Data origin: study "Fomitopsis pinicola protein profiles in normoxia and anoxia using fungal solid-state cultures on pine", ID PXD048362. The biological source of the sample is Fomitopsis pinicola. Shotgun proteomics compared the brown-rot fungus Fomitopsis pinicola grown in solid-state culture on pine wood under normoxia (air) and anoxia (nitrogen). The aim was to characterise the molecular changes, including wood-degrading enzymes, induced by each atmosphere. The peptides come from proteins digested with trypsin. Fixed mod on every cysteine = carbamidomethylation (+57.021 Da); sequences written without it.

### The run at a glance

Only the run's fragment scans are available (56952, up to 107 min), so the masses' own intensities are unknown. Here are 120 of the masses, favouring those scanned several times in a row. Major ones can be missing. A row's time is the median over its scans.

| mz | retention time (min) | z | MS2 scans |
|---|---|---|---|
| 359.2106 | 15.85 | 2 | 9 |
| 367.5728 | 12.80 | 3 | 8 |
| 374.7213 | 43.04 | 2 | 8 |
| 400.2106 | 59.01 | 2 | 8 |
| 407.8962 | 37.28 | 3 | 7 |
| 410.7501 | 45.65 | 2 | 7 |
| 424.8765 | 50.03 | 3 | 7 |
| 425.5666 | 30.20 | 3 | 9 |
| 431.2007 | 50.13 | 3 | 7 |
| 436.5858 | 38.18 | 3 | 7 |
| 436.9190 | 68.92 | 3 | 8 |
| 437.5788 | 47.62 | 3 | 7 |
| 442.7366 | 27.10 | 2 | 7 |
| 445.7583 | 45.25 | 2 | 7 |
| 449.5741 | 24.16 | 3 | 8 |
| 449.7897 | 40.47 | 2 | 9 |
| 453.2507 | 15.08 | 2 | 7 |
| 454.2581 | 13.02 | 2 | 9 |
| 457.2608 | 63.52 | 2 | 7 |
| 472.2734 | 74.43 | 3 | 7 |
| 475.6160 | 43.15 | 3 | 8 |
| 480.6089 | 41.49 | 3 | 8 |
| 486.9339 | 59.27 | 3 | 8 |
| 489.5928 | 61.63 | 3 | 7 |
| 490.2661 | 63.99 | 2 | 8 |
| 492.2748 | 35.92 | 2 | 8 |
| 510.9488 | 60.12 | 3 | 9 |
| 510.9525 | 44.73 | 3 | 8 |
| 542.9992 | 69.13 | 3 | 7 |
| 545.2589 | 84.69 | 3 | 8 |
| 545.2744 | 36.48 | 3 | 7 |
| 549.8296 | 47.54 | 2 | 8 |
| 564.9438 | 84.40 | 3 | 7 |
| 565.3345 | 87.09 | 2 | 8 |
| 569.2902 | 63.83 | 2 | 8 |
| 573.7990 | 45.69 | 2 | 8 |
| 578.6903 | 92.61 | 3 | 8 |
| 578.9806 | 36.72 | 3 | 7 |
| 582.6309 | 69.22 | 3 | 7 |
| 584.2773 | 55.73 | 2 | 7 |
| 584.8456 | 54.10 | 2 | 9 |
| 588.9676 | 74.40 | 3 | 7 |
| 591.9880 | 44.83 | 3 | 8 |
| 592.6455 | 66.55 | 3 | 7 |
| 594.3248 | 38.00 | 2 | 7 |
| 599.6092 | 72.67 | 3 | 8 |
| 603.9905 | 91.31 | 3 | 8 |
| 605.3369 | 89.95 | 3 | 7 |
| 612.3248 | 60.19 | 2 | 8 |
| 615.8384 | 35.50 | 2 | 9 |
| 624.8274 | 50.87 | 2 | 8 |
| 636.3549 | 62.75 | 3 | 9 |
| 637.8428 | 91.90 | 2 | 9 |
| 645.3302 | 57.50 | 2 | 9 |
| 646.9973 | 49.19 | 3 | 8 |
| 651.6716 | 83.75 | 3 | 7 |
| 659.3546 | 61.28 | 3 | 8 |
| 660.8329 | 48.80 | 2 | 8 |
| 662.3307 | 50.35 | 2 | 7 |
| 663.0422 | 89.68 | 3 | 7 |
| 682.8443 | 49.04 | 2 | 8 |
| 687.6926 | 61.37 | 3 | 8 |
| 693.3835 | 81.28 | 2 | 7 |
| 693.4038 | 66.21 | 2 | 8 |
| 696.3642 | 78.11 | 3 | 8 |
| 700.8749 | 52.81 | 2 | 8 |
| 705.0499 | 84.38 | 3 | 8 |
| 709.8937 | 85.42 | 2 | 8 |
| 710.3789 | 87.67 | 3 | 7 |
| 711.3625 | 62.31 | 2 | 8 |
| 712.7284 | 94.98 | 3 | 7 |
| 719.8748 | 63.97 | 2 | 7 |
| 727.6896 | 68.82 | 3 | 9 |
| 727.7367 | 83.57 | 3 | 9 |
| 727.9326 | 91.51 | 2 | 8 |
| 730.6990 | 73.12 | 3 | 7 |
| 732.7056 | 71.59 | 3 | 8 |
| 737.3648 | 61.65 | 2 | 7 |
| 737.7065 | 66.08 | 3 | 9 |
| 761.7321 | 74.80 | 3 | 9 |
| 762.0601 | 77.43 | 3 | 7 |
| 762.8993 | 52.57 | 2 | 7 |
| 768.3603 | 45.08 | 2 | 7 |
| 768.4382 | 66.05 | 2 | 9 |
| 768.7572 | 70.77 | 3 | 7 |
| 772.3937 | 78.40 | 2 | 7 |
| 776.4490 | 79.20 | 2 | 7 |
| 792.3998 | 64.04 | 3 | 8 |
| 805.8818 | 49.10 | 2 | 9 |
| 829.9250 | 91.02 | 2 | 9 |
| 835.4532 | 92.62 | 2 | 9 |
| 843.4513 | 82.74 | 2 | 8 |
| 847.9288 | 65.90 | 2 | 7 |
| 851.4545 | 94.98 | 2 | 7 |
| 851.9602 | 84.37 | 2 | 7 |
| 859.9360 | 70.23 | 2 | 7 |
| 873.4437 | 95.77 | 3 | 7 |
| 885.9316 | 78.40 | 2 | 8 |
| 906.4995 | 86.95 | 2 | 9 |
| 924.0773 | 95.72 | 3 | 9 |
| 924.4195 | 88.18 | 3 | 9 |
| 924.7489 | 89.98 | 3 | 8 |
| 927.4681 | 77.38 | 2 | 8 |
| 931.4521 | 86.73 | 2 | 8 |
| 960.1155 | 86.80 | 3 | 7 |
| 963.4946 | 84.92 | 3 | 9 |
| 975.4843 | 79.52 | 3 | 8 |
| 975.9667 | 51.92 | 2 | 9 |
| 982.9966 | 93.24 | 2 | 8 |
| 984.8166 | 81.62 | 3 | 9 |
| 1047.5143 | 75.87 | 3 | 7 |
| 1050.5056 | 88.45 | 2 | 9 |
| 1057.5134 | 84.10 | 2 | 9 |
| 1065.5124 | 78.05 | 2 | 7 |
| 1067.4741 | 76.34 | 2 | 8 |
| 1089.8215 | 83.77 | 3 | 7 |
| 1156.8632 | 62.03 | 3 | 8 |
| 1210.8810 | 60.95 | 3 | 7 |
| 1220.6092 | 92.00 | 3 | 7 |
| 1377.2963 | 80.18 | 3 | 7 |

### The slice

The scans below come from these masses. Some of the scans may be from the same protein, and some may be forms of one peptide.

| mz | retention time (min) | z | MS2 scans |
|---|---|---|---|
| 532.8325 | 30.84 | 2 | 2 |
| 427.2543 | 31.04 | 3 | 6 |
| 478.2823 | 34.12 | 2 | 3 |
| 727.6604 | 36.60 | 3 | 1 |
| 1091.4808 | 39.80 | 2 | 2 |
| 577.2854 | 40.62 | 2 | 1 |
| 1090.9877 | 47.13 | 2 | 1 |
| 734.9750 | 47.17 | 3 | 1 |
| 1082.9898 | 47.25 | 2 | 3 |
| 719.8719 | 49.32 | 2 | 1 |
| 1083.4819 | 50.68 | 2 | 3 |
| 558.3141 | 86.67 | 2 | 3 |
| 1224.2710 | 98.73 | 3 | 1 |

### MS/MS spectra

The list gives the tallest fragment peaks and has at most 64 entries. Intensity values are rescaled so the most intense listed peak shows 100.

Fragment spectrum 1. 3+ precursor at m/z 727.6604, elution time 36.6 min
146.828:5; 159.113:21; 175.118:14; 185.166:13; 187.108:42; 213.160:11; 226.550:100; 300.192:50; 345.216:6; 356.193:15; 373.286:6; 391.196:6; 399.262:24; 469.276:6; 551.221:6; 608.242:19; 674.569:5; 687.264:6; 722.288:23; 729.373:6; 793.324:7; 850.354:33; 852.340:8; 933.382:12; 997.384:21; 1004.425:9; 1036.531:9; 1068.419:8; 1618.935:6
Explained peaks: 175.118 = y1 +R, 391.196 = y3 +TD, 551.221 = y4 +C, 608.242 = y5 +G, 722.288 = y6 +N, 793.324 = y7 +A, 850.354 = y8 +G, 997.384 = y9 +M[Oxidation], 1068.419 = y10 +A, 187.108 = b2 +SV, 300.192 = b3 +L, 399.262 = b4 +V, 933.382 = y9-CH4SO, 1004.425 = y10-CH4SO, 159.113 = a2, 185.166 = VL-CO internal, 213.160 = VL internal
Proposed sequence: SVLVVGSDAGNNAM[Oxidation]GANGCTDR (confident, 99%)

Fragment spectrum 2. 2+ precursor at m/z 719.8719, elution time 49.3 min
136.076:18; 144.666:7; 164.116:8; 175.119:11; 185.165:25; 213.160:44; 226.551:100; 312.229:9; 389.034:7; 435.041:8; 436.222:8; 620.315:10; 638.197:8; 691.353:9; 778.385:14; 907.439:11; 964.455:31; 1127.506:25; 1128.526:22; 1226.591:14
Explained peaks: 175.119 = y1 +R, 620.315 = y6, 691.353 = y7 +A, 778.385 = y8 +S, 907.439 = y9 +E, 964.455 = y10 +G, 1127.506 = y11 +Y, 1226.591 = y12 +V, 213.160 = b2 +VL, 312.229 = b3 +V, 185.165 = a2, 136.076 = Imm-Y
Proposed sequence: VLVYGESAGGVMTR (confident, 99%)

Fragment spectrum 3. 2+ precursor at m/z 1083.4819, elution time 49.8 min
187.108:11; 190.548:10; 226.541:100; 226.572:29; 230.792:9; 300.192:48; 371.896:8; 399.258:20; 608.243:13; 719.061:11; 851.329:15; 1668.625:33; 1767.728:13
Compared with scan 1, the neutral mass is about 15.01 Da lighter. The peaks in common include that scan's b2, b3, b4 and y5.
Explained peaks: 608.243 = y5, 851.329 = y8 +GAN[Deamidated], 1668.625 = y17, 1767.728 = y18 +V, 187.108 = b2 +SV, 300.192 = b3 +L, 399.258 = b4 +V
Proposed sequence: SVLVVGSDAGNNAMGAN[Deamidated]GCTDR (probable, 85%) / anything else (unlikely, 15%)

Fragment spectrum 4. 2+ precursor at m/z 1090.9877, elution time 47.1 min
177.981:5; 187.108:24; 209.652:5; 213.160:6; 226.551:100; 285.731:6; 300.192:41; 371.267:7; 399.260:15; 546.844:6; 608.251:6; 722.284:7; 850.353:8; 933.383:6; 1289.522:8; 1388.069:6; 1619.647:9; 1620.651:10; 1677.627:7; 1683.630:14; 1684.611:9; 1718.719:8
Same neutral mass as scan 1, at another charge, but 11 min later. Recurring here: that scan's b2, b3, b4, y5, y6 and y8.
Explained peaks: 608.251 = y5, 722.284 = y6 +N, 850.353 = y8 +GA, 1683.630 = y17, 187.108 = b2 +SV, 300.192 = b3 +L, 399.260 = b4 +V, 933.383 = y9-CH4SO, 1289.522 = y13-CH4SO, 1619.647 = y17-CH4SO, 1718.719 = y18-CH4SO, 371.267 = a4, 1620.651 = y17-CH4SO isotope
Proposed sequence: SVLVVGSDAGNNAM[Oxidation]GANGCTDR (probable, 90%)

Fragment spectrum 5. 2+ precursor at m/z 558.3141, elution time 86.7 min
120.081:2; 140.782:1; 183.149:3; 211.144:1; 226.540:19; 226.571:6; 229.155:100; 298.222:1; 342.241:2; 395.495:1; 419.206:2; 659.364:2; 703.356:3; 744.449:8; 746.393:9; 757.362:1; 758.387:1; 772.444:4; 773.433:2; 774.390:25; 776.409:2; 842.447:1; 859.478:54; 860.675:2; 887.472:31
Explained peaks: 229.155 = y2 +PI, 342.241 = y3 +L, 419.206 = b3 +DFR, 703.356 = b6 +LNG, 774.390 = b7 +A, 887.472 = b8 +L, 211.144 = y2-H2O, 757.362 = b7-NH3, 746.393 = a7, 859.478 = a8, 120.081 = Imm-F
Proposed sequence: DFRLNGALPI (probable, 90%)

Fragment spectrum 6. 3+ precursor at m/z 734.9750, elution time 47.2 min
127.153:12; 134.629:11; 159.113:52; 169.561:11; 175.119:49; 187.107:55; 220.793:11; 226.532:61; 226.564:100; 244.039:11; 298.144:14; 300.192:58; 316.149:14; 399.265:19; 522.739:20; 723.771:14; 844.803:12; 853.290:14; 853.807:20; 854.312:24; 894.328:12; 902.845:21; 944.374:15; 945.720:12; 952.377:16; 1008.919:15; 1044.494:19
Explained peaks: 175.119 = y1 +R, 723.771 = y14^2+, 853.290 = y17^2+ +GSD, 902.845 = y18^2+ +V, 952.377 = y19^2+ +V, 1008.919 = y20^2+ +L, 187.107 = b2 +SV, 300.192 = b3 +L, 399.265 = b4 +V, 844.803 = y17-NH3^2+, 894.328 = y18-NH3^2+, 159.113 = a2
Proposed sequence: SVLVVGSDAGNNAMGANGCTDR with a calcium ion in place of two protons (+37.947 Da) (unlocalised) (possible, 40%) / anything else (possible, 60%)

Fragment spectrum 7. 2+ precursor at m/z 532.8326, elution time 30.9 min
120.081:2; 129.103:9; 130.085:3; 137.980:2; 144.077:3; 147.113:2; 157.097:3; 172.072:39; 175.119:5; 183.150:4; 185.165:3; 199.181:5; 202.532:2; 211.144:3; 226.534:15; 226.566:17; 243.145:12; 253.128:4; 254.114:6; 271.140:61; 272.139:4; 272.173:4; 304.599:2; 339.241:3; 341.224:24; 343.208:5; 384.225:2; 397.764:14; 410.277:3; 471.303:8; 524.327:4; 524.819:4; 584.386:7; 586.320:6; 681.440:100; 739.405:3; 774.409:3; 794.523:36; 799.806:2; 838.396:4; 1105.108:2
Explained peaks: 175.119 = y1 +R, 272.173 = y2 +P, 343.208 = y3 +A, 471.303 = y4 +K, 584.386 = y5 +L, 681.440 = y6 +P, 341.224 = y6^2+, 794.523 = y7 +L, 397.764 = y7^2+, 172.072 = b2 +NG, 271.140 = b3 +V, 384.225 = b4 +L, 253.128 = b3-H2O, 254.114 = b3-NH3, 144.077 = a2, 243.145 = a3, 129.103 = GV-CO internal, 157.097 = GV internal, 183.150 = LP-CO internal, 211.144 = LP internal, 339.241 = PLK internal, 410.277 = PLKA internal
Proposed sequence: NGVLPLKAPR (confident, 99%)

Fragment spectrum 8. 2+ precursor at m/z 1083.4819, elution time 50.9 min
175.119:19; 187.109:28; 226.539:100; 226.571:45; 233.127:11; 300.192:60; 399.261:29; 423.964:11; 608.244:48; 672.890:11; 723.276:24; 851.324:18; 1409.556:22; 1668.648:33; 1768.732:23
The same precursor as scan 3. Shared peaks include scan 3's b2, b3, b4, y5, y8 and y17.
Explained peaks: 175.119 = y1 +R, 608.244 = y5, 723.276 = y6 +N[Deamidated], 851.324 = y8 +GA, 1409.556 = y14, 1668.648 = y17 +GSD, 187.109 = b2 +SV, 300.192 = b3 +L, 399.261 = b4 +V
Proposed sequence: SVLVVGSDAGNNAMGAN[Deamidated]GCTDR (probable, 90%)

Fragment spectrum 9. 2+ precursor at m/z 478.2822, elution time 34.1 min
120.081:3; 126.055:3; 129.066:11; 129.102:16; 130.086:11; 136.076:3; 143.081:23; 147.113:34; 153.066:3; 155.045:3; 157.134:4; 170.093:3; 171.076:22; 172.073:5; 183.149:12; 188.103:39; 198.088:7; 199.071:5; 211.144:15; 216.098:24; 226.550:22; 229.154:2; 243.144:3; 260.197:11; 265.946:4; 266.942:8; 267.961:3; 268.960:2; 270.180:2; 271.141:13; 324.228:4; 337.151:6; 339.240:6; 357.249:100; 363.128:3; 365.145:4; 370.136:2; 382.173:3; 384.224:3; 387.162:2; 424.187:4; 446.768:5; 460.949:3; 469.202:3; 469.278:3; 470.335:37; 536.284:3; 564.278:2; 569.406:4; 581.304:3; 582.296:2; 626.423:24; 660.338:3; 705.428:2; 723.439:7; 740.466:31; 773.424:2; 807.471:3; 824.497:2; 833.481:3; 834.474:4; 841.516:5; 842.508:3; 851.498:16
Explained peaks: 147.113 = y1 +K, 260.197 = y2 +L, 357.249 = y3 +P, 470.335 = y4 +L, 569.406 = y5 +V, 626.423 = y6 +G, 740.466 = y7 +N, 841.516 = y8 +T, 216.098 = b2 +NT, 387.162 = b4 +NG, 129.102 = y1-H2O, 130.086 = y1-NH3, 339.240 = y3-H2O, 723.439 = y7-NH3, 198.088 = b2-H2O, 199.071 = b2-NH3, 370.136 = b4-NH3, 469.202 = b5-NH3, 581.304 = b6-H2O, 188.103 = a2, 469.278 = parent-H2O^2+, 172.073 = NG internal, 183.149 = LP-CO internal, 211.144 = LP internal, 270.180 = GVL internal, 271.141 = NGV internal, 324.228 = LPL internal, 384.224 = NGVL internal
Proposed sequence: NTNGVLPLK (confident, 99%)

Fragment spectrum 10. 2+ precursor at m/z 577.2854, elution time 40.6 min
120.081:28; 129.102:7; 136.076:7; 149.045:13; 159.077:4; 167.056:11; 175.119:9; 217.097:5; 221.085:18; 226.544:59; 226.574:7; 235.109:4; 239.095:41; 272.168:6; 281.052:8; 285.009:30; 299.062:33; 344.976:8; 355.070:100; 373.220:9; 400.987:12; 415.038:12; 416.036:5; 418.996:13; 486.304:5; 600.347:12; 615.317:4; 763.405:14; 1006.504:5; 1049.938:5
Explained peaks: 175.119 = y1 +R, 272.168 = y2 +P, 373.220 = y3 +T, 486.304 = y4 +I, 600.347 = y5 +N, 763.405 = y6 +Y, 1006.504 = y8 +DQ, 235.109 = a2, 120.081 = Imm-F, 136.076 = Imm-Y
Proposed sequence: FDQYNITPR (confident, 99%)

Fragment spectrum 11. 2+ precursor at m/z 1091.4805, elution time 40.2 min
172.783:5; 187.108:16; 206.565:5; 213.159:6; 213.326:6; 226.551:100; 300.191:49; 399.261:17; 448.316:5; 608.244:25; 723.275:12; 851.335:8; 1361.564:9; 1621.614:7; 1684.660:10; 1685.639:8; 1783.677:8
Compared with scan 4, the neutral mass is about 0.99 Da heavier. Shared peaks include scan 4's b2, b3, b4 and y5. Shifted by that mass: that scan's y6 to 723.275, y8 to 851.335.
Explained peaks: 608.244 = y5, 723.275 = y6 +N[Deamidated], 851.335 = y8 +GA, 1684.660 = y17, 1783.677 = y18 +V, 187.108 = b2 +SV, 300.191 = b3 +L, 399.261 = b4 +V, 213.159 = VL internal
Proposed sequence: SVLVVGSDAGNNAM[Oxidation]GAN[Deamidated]GCTDR (probable, 90%)

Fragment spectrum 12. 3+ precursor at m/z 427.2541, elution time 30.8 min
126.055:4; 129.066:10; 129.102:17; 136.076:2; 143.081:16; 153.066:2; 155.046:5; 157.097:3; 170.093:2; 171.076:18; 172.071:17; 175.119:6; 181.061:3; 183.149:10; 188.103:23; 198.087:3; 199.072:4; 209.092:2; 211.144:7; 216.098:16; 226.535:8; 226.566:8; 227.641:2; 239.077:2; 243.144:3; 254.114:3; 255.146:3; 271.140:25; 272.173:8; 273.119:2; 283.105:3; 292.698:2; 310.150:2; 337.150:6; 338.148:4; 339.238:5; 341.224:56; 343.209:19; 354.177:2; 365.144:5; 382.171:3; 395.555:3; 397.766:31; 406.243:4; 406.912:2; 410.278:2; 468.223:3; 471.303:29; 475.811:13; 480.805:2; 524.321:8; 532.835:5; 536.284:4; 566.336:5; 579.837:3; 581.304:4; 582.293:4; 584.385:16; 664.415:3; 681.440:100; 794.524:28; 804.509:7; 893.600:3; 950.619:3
Relative to scan 7, this peptide measures about 215.09 Da heavier. Shared peaks include scan 7's y2, y3, y4, y5, y6, y6^2+, y7 and y7^2+.
Explained peaks: 175.119 = y1 +R, 272.173 = y2 +P, 343.209 = y3 +A, 471.303 = y4 +K, 584.385 = y5 +L, 292.698 = y5^2+, 681.440 = y6 +P, 341.224 = y6^2+, 794.524 = y7 +L, 397.766 = y7^2+, 893.600 = y8 +V, 950.619 = y9 +G, 475.811 = y9^2+, 532.835 = y10^2+ +N, 216.098 = b2 +NT, 255.146 = y2-NH3, 227.641 = y4-NH3^2+, 664.415 = y6-NH3, 524.321 = y10-NH3^2+, 198.087 = b2-H2O, 199.072 = b2-NH3, 468.223 = b5-H2O, 581.304 = b6-H2O, 582.293 = b6-NH3, 188.103 = a2, 129.102 = GV-CO internal, 157.097 = GV internal, 172.071 = NG internal, 183.149 = LP-CO internal, 211.144 = LP internal, 271.140 = NGV internal, 273.119 = TNG internal, 339.238 = PLK internal, 410.278 = PLKA internal
Proposed sequence: NTNGVLPLKAPR (confident, 99%)

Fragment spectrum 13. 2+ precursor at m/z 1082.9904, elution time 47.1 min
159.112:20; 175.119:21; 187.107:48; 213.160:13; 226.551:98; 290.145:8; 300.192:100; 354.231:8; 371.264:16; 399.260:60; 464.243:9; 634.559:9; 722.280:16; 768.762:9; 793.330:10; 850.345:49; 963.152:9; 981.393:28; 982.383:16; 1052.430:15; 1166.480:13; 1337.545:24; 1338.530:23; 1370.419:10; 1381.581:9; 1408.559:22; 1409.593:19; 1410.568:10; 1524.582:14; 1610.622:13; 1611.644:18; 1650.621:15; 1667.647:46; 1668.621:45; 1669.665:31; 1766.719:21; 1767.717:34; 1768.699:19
Compared with scan 3, this peptide measures about 0.98 Da lighter. Recurring here: scan 3's b2, b3 and b4. Moved by the same mass: scan 3's y8 to 850.345, y17 to 1667.647, y18 to 1766.719.
Explained peaks: 175.119 = y1 +R, 290.145 = y2 +D, 722.280 = y6, 793.330 = y7 +A, 850.345 = y8 +G, 981.393 = y9 +M, 1052.430 = y10 +A, 1166.480 = y11 +N, 1337.545 = y13 +GN, 1408.559 = y14 +A, 1610.622 = y16 +SD, 1667.647 = y17 +G, 1766.719 = y18 +V, 187.107 = b2 +SV, 300.192 = b3 +L, 399.260 = b4 +V, 1650.621 = y17-NH3, 159.112 = a2, 371.264 = a4, 213.160 = VL internal, 1767.717 = y18 isotope
Proposed sequence: SVLVVGSDAGNNAMGANGCTDR (confident, 99%)

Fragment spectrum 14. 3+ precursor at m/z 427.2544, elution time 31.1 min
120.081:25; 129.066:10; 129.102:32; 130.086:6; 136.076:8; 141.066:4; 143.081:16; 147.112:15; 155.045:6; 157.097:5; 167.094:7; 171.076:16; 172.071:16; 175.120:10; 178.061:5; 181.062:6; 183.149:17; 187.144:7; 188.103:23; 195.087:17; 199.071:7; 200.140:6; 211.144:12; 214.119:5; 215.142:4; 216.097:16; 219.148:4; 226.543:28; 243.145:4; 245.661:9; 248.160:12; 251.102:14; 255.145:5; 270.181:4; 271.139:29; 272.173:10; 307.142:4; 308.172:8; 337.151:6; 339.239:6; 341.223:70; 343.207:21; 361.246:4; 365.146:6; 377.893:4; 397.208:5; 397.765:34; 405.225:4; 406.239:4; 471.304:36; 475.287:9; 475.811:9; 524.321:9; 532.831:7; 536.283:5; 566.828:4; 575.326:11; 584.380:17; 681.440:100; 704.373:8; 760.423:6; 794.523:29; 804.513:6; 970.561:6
Same precursor as scan 12 and at about the same time. Shared peaks include that scan's y3, y4, y6, y6^2+, y7, y7^2+, y9^2+ and y10^2+.
Explained peaks: 175.120 = y1 +R, 272.173 = y2 +P, 343.207 = y3 +A, 471.304 = y4 +K, 681.440 = y6 +PL, 341.223 = y6^2+, 794.523 = y7 +L, 397.765 = y7^2+, 475.811 = y9^2+ +GV, 532.831 = y10^2+ +N, 216.097 = b2 +NT, 255.145 = y2-NH3, 524.321 = y10-NH3^2+, 199.071 = b2-NH3, 188.103 = a2, 129.102 = GV-CO internal, 157.097 = GV internal, 172.071 = NG internal, 183.149 = LP-CO internal, 200.140 = KA internal, 211.144 = LP internal, 270.181 = GVL internal, 271.139 = NGV internal, 339.239 = PLK internal
Proposed sequence: NTNGVLPLKAPR (confident, 99%)
Apparently also in the isolation window: LGHPLGEVNITK [z=3] - 147.112 = y1, 248.160 = y2, 308.172 = b3, 361.246 = y3, 405.225 = b4, 475.287 = y4, 575.326 = b6, 704.373 = b7, 760.423 = y7, 970.561 = y9

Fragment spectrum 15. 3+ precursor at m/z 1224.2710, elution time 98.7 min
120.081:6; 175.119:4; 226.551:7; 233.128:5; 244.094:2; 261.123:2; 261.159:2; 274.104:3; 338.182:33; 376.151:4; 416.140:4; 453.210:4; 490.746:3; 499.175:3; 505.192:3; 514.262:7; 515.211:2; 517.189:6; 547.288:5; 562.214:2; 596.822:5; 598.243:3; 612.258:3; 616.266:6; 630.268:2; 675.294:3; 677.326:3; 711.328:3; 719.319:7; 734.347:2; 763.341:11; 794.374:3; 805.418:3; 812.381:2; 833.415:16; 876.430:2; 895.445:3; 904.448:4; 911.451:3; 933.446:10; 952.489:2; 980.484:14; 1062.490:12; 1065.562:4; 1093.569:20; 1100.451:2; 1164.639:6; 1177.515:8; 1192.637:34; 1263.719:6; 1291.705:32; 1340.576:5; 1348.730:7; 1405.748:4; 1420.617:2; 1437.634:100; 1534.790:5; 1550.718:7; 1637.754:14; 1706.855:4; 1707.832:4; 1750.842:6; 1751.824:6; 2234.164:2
Explained peaks: 175.119 = y1 +R, 338.182 = y2 +Y, 453.210 = y3 +D, 763.341 = y5 +FY, 876.430 = y6 +I, 933.446 = y7 +G, 1062.490 = y8 +E, 1177.515 = y9 +D, 1340.576 = y10 +Y, 1437.634 = y11 +P, 719.319 = y11^2+, 1550.718 = y12 +I, 1637.754 = y13 +S, 1750.842 = y14 +L, 514.262 = b4, 677.326 = b5 +Y, 734.347 = b6 +G, 833.415 = b7 +V, 980.484 = b8 +F, 490.746 = b8^2+, 1093.569 = b9 +L, 547.288 = b9^2+, 1192.637 = b10 +V, 596.822 = b10^2+, 1291.705 = b11 +V, 1348.730 = b12 +G, 1405.748 = b13 +G, 1534.790 = b14 +E, 904.448 = b17^2+ +GDT, 2234.164 = b21, 1420.617 = y11-NH3, 895.445 = b17-H2O^2+, 805.418 = a7, 952.489 = a8, 1164.639 = a10, 233.128 = PY-CO internal, 244.094 = GGE internal, 261.123 = PY internal, 261.159 = FL internal, 274.104 = GDT internal, 376.151 = PYD internal, 505.192 = PYDE internal, 562.214 = PYDEG internal, 120.081 = Imm-F
Proposed sequence: RLEDYGVFLVVGGEGDTLLSIPYDEGIFYDYR (confident, 99%)

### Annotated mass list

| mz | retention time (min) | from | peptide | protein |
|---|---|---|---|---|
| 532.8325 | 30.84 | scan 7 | NGVLPLKAPR | beta-glucosidase (S8DS52) |
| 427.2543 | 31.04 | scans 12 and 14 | NTNGVLPLKAPR | beta-glucosidase (S8DS52) |
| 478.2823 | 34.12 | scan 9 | NTNGVLPLK | beta-glucosidase (S8DS52) |
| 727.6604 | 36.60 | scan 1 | SVLVVGSDAGNNAM[Oxidation]GANGCTDR | beta-glucosidase (S8DS52) |
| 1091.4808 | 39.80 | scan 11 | SVLVVGSDAGNNAM[Oxidation]GAN[Deamidated]GCTDR | beta-glucosidase (S8DS52) |
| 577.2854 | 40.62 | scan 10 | FDQYNITPR | beta-glucosidase (S8DS52) |
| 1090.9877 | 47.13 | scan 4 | SVLVVGSDAGNNAM[Oxidation]GANGCTDR | beta-glucosidase (S8DS52) |
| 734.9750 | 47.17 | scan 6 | SVLVVGSDAGNNAMGANGCTDR, carrying a calcium ion in place of two protons (+37.947 Da) at an undetermined site (only a guess) | beta-glucosidase (S8DS52), if the peptide is right |
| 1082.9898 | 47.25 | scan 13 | SVLVVGSDAGNNAMGANGCTDR | beta-glucosidase (S8DS52) |
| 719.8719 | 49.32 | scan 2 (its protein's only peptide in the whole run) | VLVYGESAGGVMTR | Carboxylesterase type B domain-containing protein (S8EPQ9) (rests on one peptide) |
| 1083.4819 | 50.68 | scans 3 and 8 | SVLVVGSDAGNNAMGAN[Deamidated]GCTDR | beta-glucosidase (S8DS52) |
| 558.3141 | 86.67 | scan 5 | DFRLNGALPI | beta-glucosidase (S8DS52) |
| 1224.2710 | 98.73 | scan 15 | RLEDYGVFLVVGGEGDTLLSIPYDEGIFYDYR | beta-glucosidase (S8DS52) |

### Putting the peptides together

- Scans 1, 3, 4, 5, 7, 8, 9, 10, 11, 12, 13, 14 and 15: 7 peptides of beta-glucosidase (FOMPIDRAFT_1131187, S8DS52, Fomitopsis schrenkii). These scans cover residues 572-605, 770-801, 803-811 and 957-966 of its 966 residues. Scan 6 may belong here too.